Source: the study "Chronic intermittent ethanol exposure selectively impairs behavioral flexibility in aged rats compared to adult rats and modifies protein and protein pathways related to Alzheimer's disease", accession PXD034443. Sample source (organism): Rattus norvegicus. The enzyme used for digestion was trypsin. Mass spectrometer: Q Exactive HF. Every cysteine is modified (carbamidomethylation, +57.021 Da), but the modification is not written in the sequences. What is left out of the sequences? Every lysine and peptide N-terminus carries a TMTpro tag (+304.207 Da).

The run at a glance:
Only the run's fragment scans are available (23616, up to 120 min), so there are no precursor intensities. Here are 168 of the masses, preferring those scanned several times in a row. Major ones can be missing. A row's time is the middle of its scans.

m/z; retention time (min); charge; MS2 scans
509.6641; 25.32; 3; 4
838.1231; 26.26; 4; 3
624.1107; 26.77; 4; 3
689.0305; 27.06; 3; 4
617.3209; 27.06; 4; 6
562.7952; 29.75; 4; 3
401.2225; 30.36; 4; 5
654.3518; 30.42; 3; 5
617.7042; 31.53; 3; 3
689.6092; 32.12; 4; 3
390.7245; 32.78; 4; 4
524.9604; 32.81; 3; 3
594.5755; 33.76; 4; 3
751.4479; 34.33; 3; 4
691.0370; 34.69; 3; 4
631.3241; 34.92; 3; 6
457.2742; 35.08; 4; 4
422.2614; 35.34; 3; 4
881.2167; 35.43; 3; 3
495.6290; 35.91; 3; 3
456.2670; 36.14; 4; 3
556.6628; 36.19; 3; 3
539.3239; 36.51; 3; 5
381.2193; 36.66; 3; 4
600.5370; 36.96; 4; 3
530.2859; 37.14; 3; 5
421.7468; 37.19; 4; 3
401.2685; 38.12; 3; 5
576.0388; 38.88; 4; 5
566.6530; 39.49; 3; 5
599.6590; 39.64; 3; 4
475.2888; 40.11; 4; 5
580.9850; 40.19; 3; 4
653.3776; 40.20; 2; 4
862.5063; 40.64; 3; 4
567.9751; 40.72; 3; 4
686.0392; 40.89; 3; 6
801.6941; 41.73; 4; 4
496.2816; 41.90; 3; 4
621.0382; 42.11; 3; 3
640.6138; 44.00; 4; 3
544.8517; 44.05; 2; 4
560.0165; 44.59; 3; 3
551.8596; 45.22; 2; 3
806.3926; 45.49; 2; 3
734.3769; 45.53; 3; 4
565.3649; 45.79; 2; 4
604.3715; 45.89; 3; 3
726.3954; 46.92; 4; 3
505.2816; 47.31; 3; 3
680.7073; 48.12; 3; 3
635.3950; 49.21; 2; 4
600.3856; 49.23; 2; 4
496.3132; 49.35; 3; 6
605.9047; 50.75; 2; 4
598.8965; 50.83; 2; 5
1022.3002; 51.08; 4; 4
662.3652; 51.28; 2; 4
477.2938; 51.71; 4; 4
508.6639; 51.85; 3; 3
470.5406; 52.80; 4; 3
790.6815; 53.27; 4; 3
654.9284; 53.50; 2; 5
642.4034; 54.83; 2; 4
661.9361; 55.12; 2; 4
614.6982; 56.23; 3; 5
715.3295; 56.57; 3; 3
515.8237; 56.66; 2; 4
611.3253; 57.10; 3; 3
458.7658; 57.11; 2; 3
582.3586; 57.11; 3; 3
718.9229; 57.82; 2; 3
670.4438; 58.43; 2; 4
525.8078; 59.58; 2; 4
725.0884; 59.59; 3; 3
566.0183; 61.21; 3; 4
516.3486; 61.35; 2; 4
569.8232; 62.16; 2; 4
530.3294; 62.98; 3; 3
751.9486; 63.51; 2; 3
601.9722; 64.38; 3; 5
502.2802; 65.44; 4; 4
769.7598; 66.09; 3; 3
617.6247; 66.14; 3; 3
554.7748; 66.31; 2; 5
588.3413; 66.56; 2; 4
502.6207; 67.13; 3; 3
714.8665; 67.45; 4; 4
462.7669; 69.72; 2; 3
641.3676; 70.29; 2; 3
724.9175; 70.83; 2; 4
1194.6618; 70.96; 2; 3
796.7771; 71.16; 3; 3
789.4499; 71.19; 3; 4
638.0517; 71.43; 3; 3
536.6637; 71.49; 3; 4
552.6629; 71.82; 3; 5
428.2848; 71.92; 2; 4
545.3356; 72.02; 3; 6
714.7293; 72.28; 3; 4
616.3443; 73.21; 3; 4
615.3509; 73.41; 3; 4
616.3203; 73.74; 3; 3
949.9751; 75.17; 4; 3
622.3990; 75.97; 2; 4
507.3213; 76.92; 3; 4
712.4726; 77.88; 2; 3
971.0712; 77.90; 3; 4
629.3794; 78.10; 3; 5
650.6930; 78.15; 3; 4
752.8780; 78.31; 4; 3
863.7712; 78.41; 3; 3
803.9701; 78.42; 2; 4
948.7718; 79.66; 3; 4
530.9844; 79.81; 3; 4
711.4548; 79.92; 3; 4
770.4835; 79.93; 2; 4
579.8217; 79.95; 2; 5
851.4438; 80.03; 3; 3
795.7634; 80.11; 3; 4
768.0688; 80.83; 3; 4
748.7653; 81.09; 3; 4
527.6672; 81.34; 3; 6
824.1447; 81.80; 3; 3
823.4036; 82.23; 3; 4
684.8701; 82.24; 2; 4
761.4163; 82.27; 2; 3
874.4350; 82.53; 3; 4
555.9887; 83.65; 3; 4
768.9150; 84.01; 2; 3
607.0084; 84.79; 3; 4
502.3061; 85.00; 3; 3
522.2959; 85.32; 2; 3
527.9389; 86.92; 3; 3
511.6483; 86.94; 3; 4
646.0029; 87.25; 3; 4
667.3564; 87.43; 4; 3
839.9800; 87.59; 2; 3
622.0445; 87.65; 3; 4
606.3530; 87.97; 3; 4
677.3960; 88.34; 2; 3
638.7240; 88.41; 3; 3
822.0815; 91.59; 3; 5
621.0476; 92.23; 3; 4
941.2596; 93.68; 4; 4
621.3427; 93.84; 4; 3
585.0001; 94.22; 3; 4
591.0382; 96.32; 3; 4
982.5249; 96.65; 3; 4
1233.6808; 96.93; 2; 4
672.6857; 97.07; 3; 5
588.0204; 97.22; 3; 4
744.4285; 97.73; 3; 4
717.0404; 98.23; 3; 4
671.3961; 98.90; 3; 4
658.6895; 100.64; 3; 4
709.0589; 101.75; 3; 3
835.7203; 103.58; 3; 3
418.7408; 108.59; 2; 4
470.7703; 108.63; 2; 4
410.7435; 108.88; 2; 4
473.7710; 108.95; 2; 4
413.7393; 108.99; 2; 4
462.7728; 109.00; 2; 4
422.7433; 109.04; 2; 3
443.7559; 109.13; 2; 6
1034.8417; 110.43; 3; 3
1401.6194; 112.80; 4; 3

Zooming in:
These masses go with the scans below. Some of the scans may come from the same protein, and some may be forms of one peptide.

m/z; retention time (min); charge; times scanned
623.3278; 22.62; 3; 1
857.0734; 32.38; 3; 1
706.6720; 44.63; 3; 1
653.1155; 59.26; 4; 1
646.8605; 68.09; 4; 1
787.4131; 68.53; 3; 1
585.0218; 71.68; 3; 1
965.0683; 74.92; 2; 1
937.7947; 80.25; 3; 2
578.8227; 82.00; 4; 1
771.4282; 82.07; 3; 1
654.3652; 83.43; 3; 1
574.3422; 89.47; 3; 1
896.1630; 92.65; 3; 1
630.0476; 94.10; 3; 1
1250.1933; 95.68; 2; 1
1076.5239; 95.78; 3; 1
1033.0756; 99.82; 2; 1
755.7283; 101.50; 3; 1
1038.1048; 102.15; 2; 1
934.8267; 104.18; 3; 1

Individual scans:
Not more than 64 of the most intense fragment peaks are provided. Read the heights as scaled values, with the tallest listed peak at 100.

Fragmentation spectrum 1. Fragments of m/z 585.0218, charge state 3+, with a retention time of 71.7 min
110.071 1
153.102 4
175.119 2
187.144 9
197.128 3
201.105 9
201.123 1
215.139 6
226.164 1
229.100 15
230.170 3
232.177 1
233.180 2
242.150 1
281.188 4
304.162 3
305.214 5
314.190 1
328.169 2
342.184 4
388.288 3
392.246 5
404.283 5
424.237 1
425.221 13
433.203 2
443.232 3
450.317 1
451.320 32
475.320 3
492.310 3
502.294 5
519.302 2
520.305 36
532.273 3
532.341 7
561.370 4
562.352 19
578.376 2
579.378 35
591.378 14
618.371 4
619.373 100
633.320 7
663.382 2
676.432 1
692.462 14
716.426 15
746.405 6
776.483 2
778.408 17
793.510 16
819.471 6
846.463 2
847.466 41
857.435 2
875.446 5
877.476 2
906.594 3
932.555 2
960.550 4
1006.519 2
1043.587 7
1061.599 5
Matched peaks: 451.320 -> y1, 226.164 -> y1^2, 579.378 -> y2, 692.462 -> y3, 793.510 -> y4, 906.594 -> y5, 392.246 -> b1, 520.305 -> b2, 619.373 -> b3, 716.426 -> b4, 847.466 -> b5, 960.550 -> b6, 1061.599 -> b7, 561.370 -> y2-H2O, 562.352 -> y2-NH3, 776.483 -> y4-NH3, 502.294 -> b2-H2O, 1043.587 -> b7-H2O, 492.310 -> a2, 591.378 -> a3, 819.471 -> a5, 932.555 -> a6, 187.144 -> internal IT-CO, 197.128 -> internal VP, 201.105 -> internal PM-CO, 215.139 -> internal IT, 229.100 -> internal PM, 242.150 -> internal LQ, 328.169 -> internal VPM, 342.184 -> internal PMI, 443.232 -> internal PMIT, 305.214 -> cleaved tag
Candidates, best first: {"SQVPMITLQK": 0.99}
Source protein: TNF receptor-associated factor (Traf3, A0A0G2K7X2)

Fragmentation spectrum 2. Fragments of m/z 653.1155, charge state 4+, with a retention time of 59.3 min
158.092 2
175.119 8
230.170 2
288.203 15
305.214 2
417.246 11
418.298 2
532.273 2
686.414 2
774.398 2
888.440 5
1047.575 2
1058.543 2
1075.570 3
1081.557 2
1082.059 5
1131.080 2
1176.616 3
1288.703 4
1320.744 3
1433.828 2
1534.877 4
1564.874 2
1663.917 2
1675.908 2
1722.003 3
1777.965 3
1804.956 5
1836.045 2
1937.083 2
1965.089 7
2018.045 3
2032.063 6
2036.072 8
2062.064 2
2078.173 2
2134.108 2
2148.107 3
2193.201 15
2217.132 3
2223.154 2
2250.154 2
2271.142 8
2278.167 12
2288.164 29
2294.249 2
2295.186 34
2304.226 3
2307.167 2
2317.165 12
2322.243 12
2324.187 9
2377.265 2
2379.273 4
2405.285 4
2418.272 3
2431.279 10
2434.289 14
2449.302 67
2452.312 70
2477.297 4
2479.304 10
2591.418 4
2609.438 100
Matched peaks: 175.119 -> y1, 288.203 -> y2, 417.246 -> y3, 532.273 -> y4, 774.398 -> y6, 888.440 -> y7, 1320.744 -> y8, 1433.828 -> y9, 1534.877 -> y10, 1663.917 -> y11, 1777.965 -> y12, 418.298 -> b1, 1075.570 -> b6, 1176.616 -> b7, 1722.003 -> b9, 1836.045 -> b10, 1965.089 -> b11, 2078.173 -> b12, 2193.201 -> b13, 2322.243 -> b14, 158.092 -> y1-NH3, 2018.045 -> y14-H2O, 686.414 -> b3-NH3, 1058.543 -> b6-NH3, 2304.226 -> b14-H2O, 1047.575 -> a6, 1937.083 -> a11, 2294.249 -> a14, 2609.438 -> p, 305.214 -> cleaved tag
Candidates, best first: {"LREENETLKNEIDELR": 0.99}
Source protein: MTCL family member 3 (Mtcl3, A0ABK0L8H3)

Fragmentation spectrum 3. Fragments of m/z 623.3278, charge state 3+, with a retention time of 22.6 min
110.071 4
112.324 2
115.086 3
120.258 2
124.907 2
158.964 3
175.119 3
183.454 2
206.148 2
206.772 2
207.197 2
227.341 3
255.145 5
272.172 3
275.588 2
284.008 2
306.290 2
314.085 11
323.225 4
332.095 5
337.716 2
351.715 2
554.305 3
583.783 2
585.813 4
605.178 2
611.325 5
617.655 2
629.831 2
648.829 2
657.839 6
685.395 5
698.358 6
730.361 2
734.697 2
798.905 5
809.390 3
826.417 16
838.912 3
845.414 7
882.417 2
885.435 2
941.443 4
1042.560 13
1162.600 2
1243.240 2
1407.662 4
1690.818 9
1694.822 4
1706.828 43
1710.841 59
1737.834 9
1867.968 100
Matched peaks: 175.119 -> y1, 272.172 -> y2, 554.305 -> y6, 611.325 -> y7, 698.358 -> y8, 826.417 -> y9, 941.443 -> y10, 583.783 -> y12^2, 1407.662 -> y15, 351.715 -> b4^2, 1042.560 -> b7, 585.813 -> b8^2, 657.839 -> b10^2, 798.905 -> b14^2, 255.145 -> y2-NH3, 809.390 -> y9-NH3, 685.395 -> b4-NH3, 648.829 -> b10-H2O^2, 838.912 -> b15-NH3^2, 617.655 -> p-NH3^3, 1867.968 -> p
Candidates, best first: {"RGPSPQDQSGPGGAPR": 0.99}
Source protein: CLPTM1 regulator of GABA type A receptor forward trafficking (Clptm1, A0ABK0M049)

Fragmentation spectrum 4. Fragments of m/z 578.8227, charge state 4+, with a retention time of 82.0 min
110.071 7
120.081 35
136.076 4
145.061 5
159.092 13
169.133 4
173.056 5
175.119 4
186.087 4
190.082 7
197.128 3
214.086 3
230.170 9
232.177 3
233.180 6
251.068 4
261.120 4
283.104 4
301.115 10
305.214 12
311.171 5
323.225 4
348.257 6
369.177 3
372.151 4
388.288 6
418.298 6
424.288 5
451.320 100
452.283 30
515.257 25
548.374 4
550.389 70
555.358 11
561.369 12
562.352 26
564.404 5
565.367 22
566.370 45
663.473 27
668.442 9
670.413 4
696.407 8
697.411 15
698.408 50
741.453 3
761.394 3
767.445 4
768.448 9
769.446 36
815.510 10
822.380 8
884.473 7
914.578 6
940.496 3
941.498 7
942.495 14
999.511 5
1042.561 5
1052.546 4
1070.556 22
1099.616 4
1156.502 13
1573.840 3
Matched peaks: 451.320 -> y1, 418.298 -> b1, 555.358 -> b2, 668.442 -> b3, 815.510 -> b4, 914.578 -> b5, 561.369 -> y2-H2O, 562.352 -> y2-NH3, 372.151 -> internal QQD, 110.071 -> imm. H, 120.081 -> imm. F, 159.092 -> imm. W, 305.214 -> cleaved tag
Candidates, best first: {"IHLFVQQDDWFQK": 0.99}
Source protein: Elongator complex protein 2 (Elp2, Q496Z0)

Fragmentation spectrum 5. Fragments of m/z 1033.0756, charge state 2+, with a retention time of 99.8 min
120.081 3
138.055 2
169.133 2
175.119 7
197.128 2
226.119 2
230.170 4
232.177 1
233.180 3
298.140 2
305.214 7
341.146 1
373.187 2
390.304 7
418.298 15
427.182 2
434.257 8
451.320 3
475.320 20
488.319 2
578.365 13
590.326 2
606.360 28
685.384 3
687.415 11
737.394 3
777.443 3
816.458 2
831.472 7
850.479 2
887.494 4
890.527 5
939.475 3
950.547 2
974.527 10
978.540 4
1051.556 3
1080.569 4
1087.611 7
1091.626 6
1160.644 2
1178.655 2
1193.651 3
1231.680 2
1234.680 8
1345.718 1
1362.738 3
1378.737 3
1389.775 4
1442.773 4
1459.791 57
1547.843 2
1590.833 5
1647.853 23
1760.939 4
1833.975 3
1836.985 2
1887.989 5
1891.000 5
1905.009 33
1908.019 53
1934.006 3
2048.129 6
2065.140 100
Matched peaks: 175.119 -> y1, 488.319 -> y4, 687.415 -> y6, 816.458 -> y7, 887.494 -> y8, 974.527 -> y9, 1087.611 -> y10, 1234.680 -> y11, 1362.738 -> y12, 1459.791 -> y13, 1590.833 -> y14, 1647.853 -> y15, 418.298 -> b1, 475.320 -> b2, 606.360 -> b3, 831.472 -> b5, 978.540 -> b6, 1091.626 -> b7, 1178.655 -> b8, 1378.737 -> b10, 1345.718 -> y12-NH3, 1442.773 -> y13-NH3, 1160.644 -> b8-H2O, 1231.680 -> b9-H2O, 390.304 -> a1, 578.365 -> a3, 950.547 -> a6, 2065.140 -> p, 226.119 -> internal PQ, 373.187 -> internal PQF, 120.081 -> imm. F, 305.214 -> cleaved tag
Candidates, best first: {"LGMPQFLSAEAQSLLR": 0.99}
Source protein: a variant or close relative of Ribosomal protein S6 kinase alpha-1 (Rps6ka1, Q63531)

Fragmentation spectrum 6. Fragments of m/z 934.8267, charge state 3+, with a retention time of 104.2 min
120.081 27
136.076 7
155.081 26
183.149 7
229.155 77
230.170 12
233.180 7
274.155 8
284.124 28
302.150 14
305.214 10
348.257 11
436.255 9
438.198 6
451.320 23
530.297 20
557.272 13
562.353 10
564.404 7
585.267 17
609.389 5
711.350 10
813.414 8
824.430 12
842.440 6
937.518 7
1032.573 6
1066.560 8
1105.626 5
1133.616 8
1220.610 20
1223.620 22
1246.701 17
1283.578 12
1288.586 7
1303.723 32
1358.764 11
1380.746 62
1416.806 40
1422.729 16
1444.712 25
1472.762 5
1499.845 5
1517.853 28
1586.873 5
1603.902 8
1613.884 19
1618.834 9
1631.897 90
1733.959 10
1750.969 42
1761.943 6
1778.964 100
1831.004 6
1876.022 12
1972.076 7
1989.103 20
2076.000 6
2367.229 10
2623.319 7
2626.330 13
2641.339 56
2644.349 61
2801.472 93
Matched peaks: 451.320 -> y1, 564.404 -> y2, 1358.764 -> y9, 2367.229 -> y18, 436.255 -> b1, 711.350 -> b4, 824.430 -> b5, 937.518 -> b6, 1066.560 -> b7, 1444.712 -> b10, 2076.000 -> b16, 120.081 -> imm. F, 136.076 -> imm. Y, 305.214 -> cleaved tag
Candidates, best first: {"MGMSIIEQLDPVSFSNYLK + a sodium ion in place of a proton (+21.982 Da) (site open)": 0.40}
Source protein: Protein MEMO1 (Memo1, Q4QQR9), if the peptide is right

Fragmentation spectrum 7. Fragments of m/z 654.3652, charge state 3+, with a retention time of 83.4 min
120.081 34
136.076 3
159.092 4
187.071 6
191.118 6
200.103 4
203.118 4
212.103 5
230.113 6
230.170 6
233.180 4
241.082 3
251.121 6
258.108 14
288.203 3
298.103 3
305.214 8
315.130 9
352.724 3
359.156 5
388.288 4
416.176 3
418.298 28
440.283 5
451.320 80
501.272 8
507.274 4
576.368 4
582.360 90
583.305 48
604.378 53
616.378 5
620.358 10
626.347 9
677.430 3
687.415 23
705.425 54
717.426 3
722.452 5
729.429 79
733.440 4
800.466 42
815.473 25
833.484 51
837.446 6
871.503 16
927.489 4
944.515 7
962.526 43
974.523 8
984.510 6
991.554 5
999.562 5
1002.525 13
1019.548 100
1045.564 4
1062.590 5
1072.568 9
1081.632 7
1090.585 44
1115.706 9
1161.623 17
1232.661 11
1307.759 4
Matched peaks: 451.320 -> y1, 582.360 -> y2, 729.429 -> y3, 800.466 -> y4, 871.503 -> y5, 999.562 -> y7, 418.298 -> b1, 604.378 -> b2, 705.425 -> b3, 833.484 -> b4, 962.526 -> b5, 1019.548 -> b6, 1090.585 -> b7, 1161.623 -> b8, 1232.661 -> b9, 687.415 -> b3-H2O, 815.473 -> b4-H2O, 944.515 -> b5-H2O, 1002.525 -> b6-NH3, 1072.568 -> b7-H2O, 677.430 -> a3, 991.554 -> a6, 1062.590 -> a7, 187.071 -> internal EG, 200.103 -> internal GAA, 212.103 -> internal TQ-H2O, 230.113 -> internal TQ, 258.108 -> internal QE, 315.130 -> internal QEG, 359.156 -> internal TQE, 416.176 -> internal TQEG, 120.081 -> imm. F, 159.092 -> imm. W, 305.214 -> cleaved tag
Candidates, best first: {"LWTQEGAAAFMK": 0.99}
Source protein: Mitochondrial glutamate carrier 2 (Slc25a18, Q505J6)

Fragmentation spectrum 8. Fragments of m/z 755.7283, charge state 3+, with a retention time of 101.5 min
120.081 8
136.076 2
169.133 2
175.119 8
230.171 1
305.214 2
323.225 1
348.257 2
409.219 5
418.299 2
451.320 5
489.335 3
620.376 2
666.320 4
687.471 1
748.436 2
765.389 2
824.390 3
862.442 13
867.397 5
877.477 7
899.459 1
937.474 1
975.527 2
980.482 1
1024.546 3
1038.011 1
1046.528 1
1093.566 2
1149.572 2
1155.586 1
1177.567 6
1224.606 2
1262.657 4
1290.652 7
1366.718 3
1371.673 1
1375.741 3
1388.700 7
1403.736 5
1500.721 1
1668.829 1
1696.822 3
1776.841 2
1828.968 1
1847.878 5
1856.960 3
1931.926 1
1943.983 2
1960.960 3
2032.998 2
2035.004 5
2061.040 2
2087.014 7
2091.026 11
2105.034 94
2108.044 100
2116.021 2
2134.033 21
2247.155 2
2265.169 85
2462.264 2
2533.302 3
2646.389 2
Matched peaks: 175.119 -> y1, 409.219 -> y3, 666.320 -> y6, 765.389 -> y7, 862.442 -> y8, 975.527 -> y9, 1366.718 -> y12, 1776.841 -> y15, 1847.878 -> y16, 418.299 -> b1, 489.335 -> b2, 620.376 -> b3, 748.436 -> b4, 899.459 -> b5, 1046.528 -> b6, 1177.567 -> b7, 1290.652 -> b8, 1403.736 -> b9, 1856.960 -> b14, 1943.983 -> b15, 1500.721 -> y13-NH3, 1149.572 -> a7, 1262.657 -> a8, 1375.741 -> a9, 1828.968 -> a14, 2265.169 -> p, 120.081 -> imm. F, 305.214 -> cleaved tag
Candidates, best first: {"LAMQEFMILPVGAESFR plus a sodium ion in place of a proton (+21.982 Da), site not determined": 0.90}
Source protein: Gamma-enolase (Eno2, P07323)

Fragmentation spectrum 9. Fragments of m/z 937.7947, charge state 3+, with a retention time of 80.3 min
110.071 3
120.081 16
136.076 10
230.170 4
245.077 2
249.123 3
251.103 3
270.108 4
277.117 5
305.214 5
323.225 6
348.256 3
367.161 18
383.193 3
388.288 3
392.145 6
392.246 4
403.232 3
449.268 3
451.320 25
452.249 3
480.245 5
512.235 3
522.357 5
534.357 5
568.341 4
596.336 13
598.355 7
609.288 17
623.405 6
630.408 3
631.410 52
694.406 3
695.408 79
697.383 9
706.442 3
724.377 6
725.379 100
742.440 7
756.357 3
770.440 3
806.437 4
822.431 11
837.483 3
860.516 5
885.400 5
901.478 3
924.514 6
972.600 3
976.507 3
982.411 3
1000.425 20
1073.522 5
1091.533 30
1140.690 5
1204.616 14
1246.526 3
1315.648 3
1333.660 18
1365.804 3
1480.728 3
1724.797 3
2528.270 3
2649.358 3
Matched peaks: 451.320 -> y1, 598.355 -> y2, 695.408 -> y3, 924.514 -> y5, 392.246 -> b1, 449.268 -> b2, 596.336 -> b3, 725.379 -> b4, 822.431 -> b5, 976.507 -> b7, 1091.533 -> b8, 1204.616 -> b9, 1333.660 -> b10, 1480.728 -> b11, 1724.797 -> b13, 534.357 -> y2-CH4SO, 631.410 -> y3-CH4SO, 806.437 -> y4-NH3, 860.516 -> y5-CH4SO, 901.478 -> b6-H2O, 1073.522 -> b8-H2O, 1315.648 -> b10-H2O, 568.341 -> a3, 697.383 -> a4, 245.077 -> internal ED, 249.123 -> internal FE-CO, 270.108 -> internal PGD, 277.117 -> internal FE, 367.161 -> internal PPGD, 383.193 -> internal PGDI, 392.145 -> internal FED, 480.245 -> internal PPGDI, 512.235 -> internal PGDIE, 609.288 -> internal PPGDIE, 120.081 -> imm. F, 136.076 -> imm. Y, 305.214 -> cleaved tag
Candidates, best first: {"SGFEPPGDIEFEDYTQPM[+15.9949]K": 0.99}
Source protein: Formin-binding protein 1 (Fnbp1, Q8R511)

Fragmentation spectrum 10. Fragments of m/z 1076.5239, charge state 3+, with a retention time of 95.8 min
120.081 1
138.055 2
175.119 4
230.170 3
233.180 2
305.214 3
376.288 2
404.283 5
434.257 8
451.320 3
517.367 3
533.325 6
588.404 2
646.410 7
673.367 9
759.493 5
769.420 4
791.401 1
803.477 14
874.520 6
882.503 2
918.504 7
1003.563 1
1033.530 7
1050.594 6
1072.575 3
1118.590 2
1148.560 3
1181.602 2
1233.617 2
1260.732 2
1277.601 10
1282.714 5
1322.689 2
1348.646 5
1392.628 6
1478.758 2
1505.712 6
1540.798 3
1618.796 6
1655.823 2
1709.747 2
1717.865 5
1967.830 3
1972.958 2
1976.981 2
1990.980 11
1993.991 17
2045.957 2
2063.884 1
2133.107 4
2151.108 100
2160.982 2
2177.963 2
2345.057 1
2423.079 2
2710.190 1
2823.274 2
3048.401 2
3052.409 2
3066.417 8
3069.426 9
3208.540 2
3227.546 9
Matched peaks: 451.320 -> y1, 769.420 -> y4, 882.503 -> y5, 1050.594 -> y7, 1260.732 -> y9, 404.283 -> b1, 517.367 -> b2, 588.404 -> b3, 1181.602 -> b8, 1709.747 -> b12, 1967.830 -> b14, 2177.963 -> b16, 376.288 -> a1, 3227.546 -> p, 120.081 -> imm. F, 305.214 -> cleaved tag
Candidates, best first: {"VLATDFDDEFDDEEPLPAIGTCK and a sodium ion in place of a proton (+21.982 Da), position not fixed by the fragments": 0.40}
Source protein: Formin-binding protein 1 (Fnbp1, Q8R511), if the peptide is right

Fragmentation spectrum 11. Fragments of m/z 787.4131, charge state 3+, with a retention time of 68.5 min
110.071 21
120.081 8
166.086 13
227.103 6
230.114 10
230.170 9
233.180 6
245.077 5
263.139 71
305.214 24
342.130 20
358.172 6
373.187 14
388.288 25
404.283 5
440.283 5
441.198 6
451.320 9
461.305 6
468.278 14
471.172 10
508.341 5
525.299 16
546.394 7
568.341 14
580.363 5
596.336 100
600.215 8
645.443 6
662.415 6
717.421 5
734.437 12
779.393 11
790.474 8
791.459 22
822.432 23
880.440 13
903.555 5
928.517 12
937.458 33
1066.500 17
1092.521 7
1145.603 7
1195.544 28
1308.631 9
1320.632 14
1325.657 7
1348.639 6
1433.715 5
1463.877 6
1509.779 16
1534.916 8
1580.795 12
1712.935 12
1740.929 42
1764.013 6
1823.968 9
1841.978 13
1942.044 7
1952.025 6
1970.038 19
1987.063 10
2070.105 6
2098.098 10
Matched peaks: 166.086 -> y1, 263.139 -> y2, 468.278 -> b1, 525.299 -> b2, 596.336 -> b3, 822.432 -> b5, 937.458 -> b6, 1066.500 -> b7, 1195.544 -> b8, 1308.631 -> b9, 1740.929 -> b10, 1841.978 -> b11, 1970.038 -> b12, 2098.098 -> b13, 373.187 -> y3-H2O, 1823.968 -> b11-H2O, 1952.025 -> b12-H2O, 440.283 -> a1, 568.341 -> a3, 1712.935 -> a10, 1942.044 -> a12, 2070.105 -> a13, 227.103 -> internal PE, 230.114 -> internal TQ, 245.077 -> internal ED, 342.130 -> internal PED, 358.172 -> internal TQQ, 471.172 -> internal PEDE, 546.394 -> internal LK, 600.215 -> internal PEDEE, 662.415 -> internal KTQ, 790.474 -> internal KTQQ, 120.081 -> imm. F, 305.214 -> cleaved tag
Candidates, best first: {"YGAPEDEELKTQQPF": 0.99}
Source protein: Tubulin-specific chaperone E (Tbce, Q5FVQ9)

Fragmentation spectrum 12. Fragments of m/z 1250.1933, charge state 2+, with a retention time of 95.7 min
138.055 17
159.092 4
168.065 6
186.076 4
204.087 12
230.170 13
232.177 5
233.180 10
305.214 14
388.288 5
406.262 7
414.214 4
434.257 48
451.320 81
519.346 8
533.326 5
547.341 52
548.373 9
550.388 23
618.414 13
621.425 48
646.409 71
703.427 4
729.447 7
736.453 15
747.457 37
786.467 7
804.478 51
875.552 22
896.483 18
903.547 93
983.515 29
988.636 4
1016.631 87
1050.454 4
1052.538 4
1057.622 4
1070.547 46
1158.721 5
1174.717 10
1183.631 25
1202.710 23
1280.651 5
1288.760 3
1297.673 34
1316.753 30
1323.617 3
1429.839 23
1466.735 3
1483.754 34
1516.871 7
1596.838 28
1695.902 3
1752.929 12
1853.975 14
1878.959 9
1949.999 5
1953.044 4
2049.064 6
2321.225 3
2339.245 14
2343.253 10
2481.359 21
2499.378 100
Matched peaks: 451.320 -> y1, 550.388 -> y2, 621.425 -> y3, 736.453 -> y4, 896.483 -> y5, 983.515 -> y6, 1070.547 -> y7, 1183.631 -> y8, 1297.673 -> y9, 1483.754 -> y10, 1596.838 -> y11, 1695.902 -> y12, 1752.929 -> y13, 1853.975 -> y14, 1953.044 -> y15, 434.257 -> b1, 547.341 -> b2, 646.409 -> b3, 747.457 -> b4, 804.478 -> b5, 903.547 -> b6, 1016.631 -> b7, 1202.710 -> b8, 1316.753 -> b9, 1429.839 -> b10, 1516.871 -> b11, 1878.959 -> b14, 1949.999 -> b15, 2049.064 -> b16, 1052.538 -> y7-H2O, 1280.651 -> y9-NH3, 1466.735 -> y10-NH3, 729.447 -> b4-H2O, 786.467 -> b5-H2O, 406.262 -> a1, 519.346 -> a2, 618.414 -> a3, 875.552 -> a6, 988.636 -> a7, 1174.717 -> a8, 1288.760 -> a9, 2499.378 -> p, 414.214 -> internal LWN, 159.092 -> imm. W, 305.214 -> cleaved tag
Candidates, best first: {"ELVTGVLWNLSSCDAVK": 0.99}
Source protein: Plakophilin 4 (Pkp4, F1M2K6)

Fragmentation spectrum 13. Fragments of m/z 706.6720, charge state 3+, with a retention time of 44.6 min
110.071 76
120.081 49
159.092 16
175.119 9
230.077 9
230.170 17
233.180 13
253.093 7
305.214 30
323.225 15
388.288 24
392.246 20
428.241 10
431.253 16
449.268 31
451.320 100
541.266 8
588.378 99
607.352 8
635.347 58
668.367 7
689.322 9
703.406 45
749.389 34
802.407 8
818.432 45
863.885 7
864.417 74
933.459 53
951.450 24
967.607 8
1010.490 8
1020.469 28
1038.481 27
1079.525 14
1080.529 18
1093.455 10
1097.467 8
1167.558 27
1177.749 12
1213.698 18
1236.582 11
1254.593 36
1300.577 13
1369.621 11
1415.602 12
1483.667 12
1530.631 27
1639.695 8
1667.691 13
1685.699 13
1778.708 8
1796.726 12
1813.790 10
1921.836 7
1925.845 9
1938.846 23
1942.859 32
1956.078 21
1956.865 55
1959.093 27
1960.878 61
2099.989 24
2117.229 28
Matched peaks: 451.320 -> y1, 588.378 -> y2, 703.406 -> y3, 818.432 -> y4, 933.459 -> y5, 1080.529 -> y6, 1167.558 -> y7, 1254.593 -> y8, 1369.621 -> y9, 1483.667 -> y10, 863.885 -> y12^2, 392.246 -> b1, 449.268 -> b2, 635.347 -> b3, 749.389 -> b4, 864.417 -> b5, 951.450 -> b6, 1038.481 -> b7, 1300.577 -> b9, 1415.602 -> b10, 1530.631 -> b11, 1667.691 -> b12, 1236.582 -> y8-H2O, 431.253 -> b2-H2O, 1020.469 -> b7-H2O, 607.352 -> a3, 1010.490 -> a7, 1639.695 -> a12, 230.077 -> internal ND, 253.093 -> internal DH, 110.071 -> imm. H, 120.081 -> imm. F, 159.092 -> imm. W, 305.214 -> cleaved tag
Candidates, best first: {"SGWNDSSFDDDHK": 0.99}
Source protein: Plakophilin 4 (Pkp4, F1M2K6)

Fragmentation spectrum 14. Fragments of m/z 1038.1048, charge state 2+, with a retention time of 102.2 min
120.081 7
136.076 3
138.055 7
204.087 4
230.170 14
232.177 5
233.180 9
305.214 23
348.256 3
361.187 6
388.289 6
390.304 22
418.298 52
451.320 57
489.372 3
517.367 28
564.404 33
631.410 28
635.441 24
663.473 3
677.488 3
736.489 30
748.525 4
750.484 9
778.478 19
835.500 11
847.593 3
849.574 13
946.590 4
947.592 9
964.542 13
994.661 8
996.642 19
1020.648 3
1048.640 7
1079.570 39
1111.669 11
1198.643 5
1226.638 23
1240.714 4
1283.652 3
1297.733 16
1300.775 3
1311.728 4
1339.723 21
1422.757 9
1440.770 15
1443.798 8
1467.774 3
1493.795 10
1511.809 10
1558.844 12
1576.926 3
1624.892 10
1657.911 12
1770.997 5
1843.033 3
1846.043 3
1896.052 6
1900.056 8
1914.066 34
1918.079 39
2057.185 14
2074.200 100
Matched peaks: 451.320 -> y1, 564.404 -> y2, 635.441 -> y3, 736.489 -> y4, 849.574 -> y5, 996.642 -> y6, 1111.669 -> y7, 1240.714 -> y8, 1297.733 -> y9, 1558.844 -> y11, 1657.911 -> y12, 418.298 -> b1, 517.367 -> b2, 631.410 -> b3, 778.478 -> b4, 835.500 -> b5, 964.542 -> b6, 1079.570 -> b7, 1226.638 -> b8, 1339.723 -> b9, 1440.770 -> b10, 1511.809 -> b11, 1624.892 -> b12, 1422.757 -> b10-H2O, 1493.795 -> b11-H2O, 390.304 -> a1, 489.372 -> a2, 750.484 -> a4, 1198.643 -> a8, 1311.728 -> a9, 361.187 -> internal VNF, 120.081 -> imm. F, 305.214 -> cleaved tag
Candidates, best first: {"IVNFGEDFLTALK": 0.99}
Source protein: Tubulin-specific chaperone E (Tbce, Q5FVQ9)

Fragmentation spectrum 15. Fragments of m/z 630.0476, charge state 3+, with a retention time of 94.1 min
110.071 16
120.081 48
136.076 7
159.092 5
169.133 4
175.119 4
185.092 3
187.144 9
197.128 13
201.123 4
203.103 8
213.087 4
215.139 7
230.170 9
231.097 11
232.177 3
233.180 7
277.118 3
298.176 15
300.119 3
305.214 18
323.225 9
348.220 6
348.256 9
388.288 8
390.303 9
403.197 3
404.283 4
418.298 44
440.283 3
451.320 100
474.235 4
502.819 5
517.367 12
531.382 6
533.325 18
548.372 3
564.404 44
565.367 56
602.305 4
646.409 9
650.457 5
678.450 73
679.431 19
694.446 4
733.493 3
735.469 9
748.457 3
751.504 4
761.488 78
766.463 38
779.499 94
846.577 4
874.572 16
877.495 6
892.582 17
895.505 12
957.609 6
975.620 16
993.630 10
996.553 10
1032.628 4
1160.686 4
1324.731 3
Matched peaks: 451.320 -> y1, 564.404 -> y2, 679.431 -> y3, 766.463 -> y4, 895.505 -> y5, 996.553 -> y6, 418.298 -> b1, 565.367 -> b2, 678.450 -> b3, 779.499 -> b4, 892.582 -> b5, 993.630 -> b6, 1324.731 -> b9, 748.457 -> y4-H2O, 877.495 -> y5-H2O, 761.488 -> b4-H2O, 874.572 -> b5-H2O, 975.620 -> b6-H2O, 390.303 -> a1, 650.457 -> a3, 751.504 -> a4, 187.144 -> internal LT-CO, 197.128 -> internal LT-H2O, 203.103 -> internal TE-CO, 213.087 -> internal TE-H2O, 215.139 -> internal LT, 231.097 -> internal TE, 120.081 -> imm. F, 305.214 -> cleaved tag
Candidates, best first: {"IFLTLTESDLK": 0.99}
Source protein: Ankyrin repeat and SAM domain-containing protein 3 (Anks3, Q5M9H0)

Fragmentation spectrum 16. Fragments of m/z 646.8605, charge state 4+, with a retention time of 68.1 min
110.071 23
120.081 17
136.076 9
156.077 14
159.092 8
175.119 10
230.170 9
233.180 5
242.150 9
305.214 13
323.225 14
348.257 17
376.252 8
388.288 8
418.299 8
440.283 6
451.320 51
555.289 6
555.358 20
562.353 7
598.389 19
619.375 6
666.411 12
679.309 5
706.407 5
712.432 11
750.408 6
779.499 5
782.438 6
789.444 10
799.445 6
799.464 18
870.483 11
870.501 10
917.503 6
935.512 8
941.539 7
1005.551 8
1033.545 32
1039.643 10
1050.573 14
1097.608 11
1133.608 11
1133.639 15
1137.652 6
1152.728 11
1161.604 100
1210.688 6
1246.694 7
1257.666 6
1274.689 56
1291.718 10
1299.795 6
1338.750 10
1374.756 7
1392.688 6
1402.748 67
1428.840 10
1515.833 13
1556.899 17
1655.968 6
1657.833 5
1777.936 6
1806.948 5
Matched peaks: 451.320 -> y1, 598.389 -> y2, 712.432 -> y3, 799.464 -> y4, 870.501 -> y5, 941.539 -> y6, 418.299 -> b1, 555.358 -> b2, 799.445 -> b4, 870.483 -> b5, 1033.545 -> b6, 1161.604 -> b7, 1274.689 -> b8, 1402.748 -> b9, 1515.833 -> b10, 782.438 -> y4-NH3, 1097.608 -> b7-CH4SO, 1210.688 -> b8-CH4SO, 1257.666 -> b8-NH3, 1338.750 -> b9-CH4SO, 1005.551 -> a6, 1133.608 -> a7, 1246.694 -> a8, 1374.756 -> a9, 242.150 -> internal QL, 110.071 -> imm. H, 120.081 -> imm. F, 136.076 -> imm. Y, 305.214 -> cleaved tag
Candidates, best first: {"IHPM[+15.9949]AYQLQLQAASNFK": 0.99}
Source protein: Casein kinase II subunit beta (Csnk2b, P67874)

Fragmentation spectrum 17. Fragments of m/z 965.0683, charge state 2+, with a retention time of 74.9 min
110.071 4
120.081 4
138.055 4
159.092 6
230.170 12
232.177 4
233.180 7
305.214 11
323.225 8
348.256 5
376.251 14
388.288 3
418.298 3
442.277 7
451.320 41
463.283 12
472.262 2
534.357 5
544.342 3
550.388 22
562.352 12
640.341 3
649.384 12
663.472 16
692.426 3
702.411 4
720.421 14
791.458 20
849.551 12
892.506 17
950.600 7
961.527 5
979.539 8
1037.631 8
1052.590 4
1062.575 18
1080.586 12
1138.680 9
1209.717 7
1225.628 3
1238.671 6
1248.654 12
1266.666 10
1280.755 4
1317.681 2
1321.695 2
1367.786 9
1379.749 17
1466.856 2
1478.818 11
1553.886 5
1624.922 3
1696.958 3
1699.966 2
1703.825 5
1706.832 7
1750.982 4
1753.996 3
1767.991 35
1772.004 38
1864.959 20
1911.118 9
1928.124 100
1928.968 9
Matched peaks: 451.320 -> y1, 550.388 -> y2, 663.472 -> y3, 849.551 -> y4, 950.600 -> y5, 1037.631 -> y6, 1138.680 -> y7, 1209.717 -> y8, 1280.755 -> y9, 1367.786 -> y10, 1466.856 -> y11, 1553.886 -> y12, 376.251 -> b1, 463.283 -> b2, 562.352 -> b3, 649.384 -> b4, 720.421 -> b5, 791.458 -> b6, 892.506 -> b7, 979.539 -> b8, 1080.586 -> b9, 1266.666 -> b10, 1379.749 -> b11, 1478.818 -> b12, 544.342 -> b3-H2O, 702.411 -> b5-H2O, 961.527 -> b8-H2O, 1062.575 -> b9-H2O, 1248.654 -> b10-H2O, 348.256 -> a1, 534.357 -> a3, 692.426 -> a5, 1052.590 -> a9, 1238.671 -> a10, 159.092 -> imm. W, 305.214 -> cleaved tag
Candidates, best first: {"ASVSAATSTWLVK": 0.99}
Source protein: RUS family member 1 (Rusf1, Q499P8)

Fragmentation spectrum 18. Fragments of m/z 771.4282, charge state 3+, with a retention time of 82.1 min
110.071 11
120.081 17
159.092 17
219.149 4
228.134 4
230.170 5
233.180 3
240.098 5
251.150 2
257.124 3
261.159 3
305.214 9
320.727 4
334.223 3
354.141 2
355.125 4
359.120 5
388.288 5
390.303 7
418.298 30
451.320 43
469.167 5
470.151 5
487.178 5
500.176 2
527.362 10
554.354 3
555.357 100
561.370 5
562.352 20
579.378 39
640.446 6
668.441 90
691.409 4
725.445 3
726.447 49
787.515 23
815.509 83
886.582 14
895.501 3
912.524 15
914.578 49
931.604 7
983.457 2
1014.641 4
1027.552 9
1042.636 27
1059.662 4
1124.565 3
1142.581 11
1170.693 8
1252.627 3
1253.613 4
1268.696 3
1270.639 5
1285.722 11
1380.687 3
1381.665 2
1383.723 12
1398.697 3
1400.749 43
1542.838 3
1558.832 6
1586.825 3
The same neutral mass as scan 4, at another charge and at about the same time. The peaks in common include scan 4's b1, b2, b3, b4, b5 and y1.
Matched peaks: 451.320 -> y1, 579.378 -> y2, 726.447 -> y3, 912.524 -> y4, 1027.552 -> y5, 1142.581 -> y6, 1270.639 -> y7, 1398.697 -> y8, 418.298 -> b1, 555.357 -> b2, 668.441 -> b3, 815.509 -> b4, 914.578 -> b5, 1042.636 -> b6, 1170.693 -> b7, 1285.722 -> b8, 1400.749 -> b9, 1586.825 -> b10, 561.370 -> y2-H2O, 562.352 -> y2-NH3, 895.501 -> y4-NH3, 1124.565 -> y6-H2O, 1252.627 -> y7-H2O, 1253.613 -> y7-NH3, 1380.687 -> y8-H2O, 1381.665 -> y8-NH3, 1268.696 -> b8-NH3, 1383.723 -> b9-NH3, 390.303 -> a1, 527.362 -> a2, 640.446 -> a3, 787.515 -> a4, 886.582 -> a5, 1014.641 -> a6, 1558.832 -> a10, 228.134 -> internal VQ, 251.150 -> internal HL, 257.124 -> internal QQ, 261.159 -> internal LF, 359.120 -> internal QDD, 487.178 -> internal QQDD, 110.071 -> imm. H, 120.081 -> imm. F, 159.092 -> imm. W, 305.214 -> cleaved tag
Candidates, best first: {"IHLFVQQDDWFQK": 0.99}
Source protein: Elongator complex protein 2 (Elp2, Q496Z0)

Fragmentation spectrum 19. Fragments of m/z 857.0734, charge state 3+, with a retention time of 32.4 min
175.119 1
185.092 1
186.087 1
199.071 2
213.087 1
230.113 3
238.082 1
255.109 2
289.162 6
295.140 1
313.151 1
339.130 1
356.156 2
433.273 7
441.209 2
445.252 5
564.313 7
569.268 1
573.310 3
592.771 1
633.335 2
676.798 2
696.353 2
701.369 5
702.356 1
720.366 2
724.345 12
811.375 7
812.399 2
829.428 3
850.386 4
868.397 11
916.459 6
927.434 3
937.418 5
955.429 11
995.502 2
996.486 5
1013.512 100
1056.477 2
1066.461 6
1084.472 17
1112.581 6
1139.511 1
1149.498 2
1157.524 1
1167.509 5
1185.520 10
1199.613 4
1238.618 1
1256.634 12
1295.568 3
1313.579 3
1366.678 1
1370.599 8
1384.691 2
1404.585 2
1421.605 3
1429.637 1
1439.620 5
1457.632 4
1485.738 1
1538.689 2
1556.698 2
Matched peaks: 175.119 -> y1, 289.162 -> y3, 445.252 -> y5, 573.310 -> y6, 701.369 -> y7, 829.428 -> y8, 916.459 -> y9, 1013.512 -> y10, 1112.581 -> y11, 1199.613 -> y12, 1256.634 -> y13, 1384.691 -> y14, 1485.738 -> y15, 433.273 -> b1, 564.313 -> b2, 724.345 -> b3, 811.375 -> b4, 868.397 -> b5, 955.429 -> b6, 1084.472 -> b7, 1185.520 -> b8, 1313.579 -> b9, 1370.599 -> b10, 1457.632 -> b11, 1556.698 -> b12, 812.399 -> y8-NH3, 995.502 -> y10-H2O, 996.486 -> y10-NH3, 1238.618 -> y13-H2O, 1366.678 -> y14-H2O, 850.386 -> b5-H2O, 937.418 -> b6-H2O, 1066.461 -> b7-H2O, 1167.509 -> b8-H2O, 1295.568 -> b9-H2O, 1439.620 -> b11-H2O, 1538.689 -> b12-H2O, 696.353 -> a3, 927.434 -> a6, 1056.477 -> a7, 1157.524 -> a8, 1429.637 -> a11, 185.092 -> internal PS, 186.087 -> internal QG, 230.113 -> internal TQ, 295.140 -> internal PSQ-H2O, 313.151 -> internal PSQ, 441.209 -> internal PSQQ, 569.268 -> internal PSQQQ
Candidates, best first: {"QMCSGSETQGSVPSQQQGVGGR": 0.99}
Source protein: Regulator of G-protein signaling 20 (Rgs20, A0A8I6GBE3)

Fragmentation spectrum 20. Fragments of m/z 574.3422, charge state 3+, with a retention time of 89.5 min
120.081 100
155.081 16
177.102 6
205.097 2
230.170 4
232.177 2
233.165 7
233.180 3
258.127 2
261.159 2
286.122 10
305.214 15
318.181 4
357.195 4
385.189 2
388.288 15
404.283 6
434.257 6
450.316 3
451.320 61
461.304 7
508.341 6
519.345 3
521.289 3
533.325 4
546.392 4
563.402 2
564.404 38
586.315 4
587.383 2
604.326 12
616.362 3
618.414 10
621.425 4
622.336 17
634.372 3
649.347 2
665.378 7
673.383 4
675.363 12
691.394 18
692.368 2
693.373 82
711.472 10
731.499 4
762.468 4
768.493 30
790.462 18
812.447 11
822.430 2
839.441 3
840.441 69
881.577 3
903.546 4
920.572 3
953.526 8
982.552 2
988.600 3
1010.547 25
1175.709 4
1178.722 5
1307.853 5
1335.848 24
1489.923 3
Matched peaks: 451.320 -> y1, 564.404 -> y2, 711.472 -> y3, 768.493 -> y4, 881.577 -> y5, 434.257 -> b1, 521.289 -> b2, 622.336 -> b3, 693.373 -> b4, 840.441 -> b5, 953.526 -> b6, 1010.547 -> b7, 546.392 -> y2-H2O, 604.326 -> b3-H2O, 675.363 -> b4-H2O, 822.430 -> b5-H2O, 665.378 -> a4, 812.447 -> a5, 982.552 -> a7, 177.102 -> internal GF-CO, 205.097 -> internal GF, 233.165 -> internal FL-CO, 261.159 -> internal FL, 318.181 -> internal FLG, 120.081 -> imm. F, 305.214 -> cleaved tag
Candidates, best first: {"ESTAFLGFLK": 0.99}
Source protein: Autophagy-related protein 9A (Atg9a, Q5FWU3)

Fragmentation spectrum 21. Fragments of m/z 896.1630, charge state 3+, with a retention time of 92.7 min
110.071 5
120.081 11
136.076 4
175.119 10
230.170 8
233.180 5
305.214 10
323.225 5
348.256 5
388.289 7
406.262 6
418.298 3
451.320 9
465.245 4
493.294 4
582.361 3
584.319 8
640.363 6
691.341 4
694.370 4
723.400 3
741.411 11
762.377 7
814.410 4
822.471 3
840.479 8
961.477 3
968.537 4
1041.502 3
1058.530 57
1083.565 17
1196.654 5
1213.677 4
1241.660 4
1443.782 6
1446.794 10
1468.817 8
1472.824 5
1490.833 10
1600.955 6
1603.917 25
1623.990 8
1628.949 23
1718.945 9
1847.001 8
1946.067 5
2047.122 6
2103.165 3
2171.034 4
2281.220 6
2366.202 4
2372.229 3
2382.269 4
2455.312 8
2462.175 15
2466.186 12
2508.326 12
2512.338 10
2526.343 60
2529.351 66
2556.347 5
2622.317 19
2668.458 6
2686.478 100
Matched peaks: 175.119 -> y1, 584.319 -> y4, 814.410 -> y6, 961.477 -> y7, 1058.530 -> y8, 1490.833 -> y9, 1603.917 -> y10, 1718.945 -> y11, 1847.001 -> y12, 1946.067 -> y13, 2047.122 -> y14, 2281.220 -> y16, 406.262 -> b1, 493.294 -> b2, 640.363 -> b3, 741.411 -> b4, 840.479 -> b5, 968.537 -> b6, 1083.565 -> b7, 1196.654 -> b8, 1628.949 -> b9, 2103.165 -> b13, 1041.502 -> y8-NH3, 1472.824 -> y9-H2O, 723.400 -> b4-H2O, 822.471 -> b5-H2O, 1600.955 -> a9, 2686.478 -> p, 120.081 -> imm. F, 136.076 -> imm. Y, 305.214 -> cleaved tag
Candidates, best first: {"TSFTVQDLKPFTEYVFR": 0.99}
Source protein: Interleukin-6 receptor subunit beta (Il6st, P40190)

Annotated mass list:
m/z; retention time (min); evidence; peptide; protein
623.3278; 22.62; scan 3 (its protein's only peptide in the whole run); RGPSPQDQSGPGGAPR; Clptm1 (rests on one peptide)
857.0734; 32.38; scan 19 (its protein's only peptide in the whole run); QMCSGSETQGSVPSQQQGVGGR; Rgs20 (rests on one peptide)
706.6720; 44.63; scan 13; SGWNDSSFDDDHK; Pkp4
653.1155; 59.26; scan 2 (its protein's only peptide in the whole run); LREENETLKNEIDELR; Mtcl3 (rests on one peptide)
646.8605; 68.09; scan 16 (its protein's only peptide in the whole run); IHPM[+15.9949]AYQLQLQAASNFK; Csnk2b (rests on one peptide)
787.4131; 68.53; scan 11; YGAPEDEELKTQQPF; Tbce
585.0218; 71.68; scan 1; SQVPMITLQK; Traf3
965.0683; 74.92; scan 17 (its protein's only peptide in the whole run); ASVSAATSTWLVK; Rusf1 (rests on one peptide)
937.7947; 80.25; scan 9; SGFEPPGDIEFEDYTQPM[+15.9949]K; Fnbp1
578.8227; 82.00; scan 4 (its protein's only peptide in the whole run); IHLFVQQDDWFQK; Elp2 (rests on one peptide)
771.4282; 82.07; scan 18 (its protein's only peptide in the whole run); IHLFVQQDDWFQK; Elp2 (rests on one peptide)
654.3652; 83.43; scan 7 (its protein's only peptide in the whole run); LWTQEGAAAFMK; Slc25a18 (rests on one peptide)
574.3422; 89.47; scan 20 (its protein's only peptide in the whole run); ESTAFLGFLK; Atg9a (rests on one peptide)
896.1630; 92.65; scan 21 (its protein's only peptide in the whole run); TSFTVQDLKPFTEYVFR; Il6st (rests on one peptide)
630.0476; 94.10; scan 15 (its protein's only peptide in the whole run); IFLTLTESDLK; Anks3 (rests on one peptide)
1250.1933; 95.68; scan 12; ELVTGVLWNLSSCDAVK; Pkp4
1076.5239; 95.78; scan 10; VLATDFDDEFDDEEPLPAIGTCK and a sodium ion in place of a proton (+21.982 Da), position not fixed by the fragments (only a guess); Fnbp1, if the peptide is right
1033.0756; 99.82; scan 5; LGMPQFLSAEAQSLLR; a variant or close relative of Rps6ka1
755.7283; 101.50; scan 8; LAMQEFMILPVGAESFR plus a sodium ion in place of a proton (+21.982 Da), site not determined; Eno2
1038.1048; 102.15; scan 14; IVNFGEDFLTALK; Tbce
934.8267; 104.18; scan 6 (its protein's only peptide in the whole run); MGMSIIEQLDPVSFSNYLK + a sodium ion in place of a proton (+21.982 Da) (site open) (only a guess); Memo1, if the peptide is right (rests on one peptide)

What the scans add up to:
- Scans 11 and 14: 2 peptides of Tubulin-specific chaperone E (Tbce, Q5FVQ9). These scans cover residues 74-86 and 422-436 of its 524 residues.
- Scans 12 and 13: 2 peptides of Plakophilin 4 (Pkp4, F1M2K6). These scans cover residues 588-604 and 624-636 of its 1146 residues.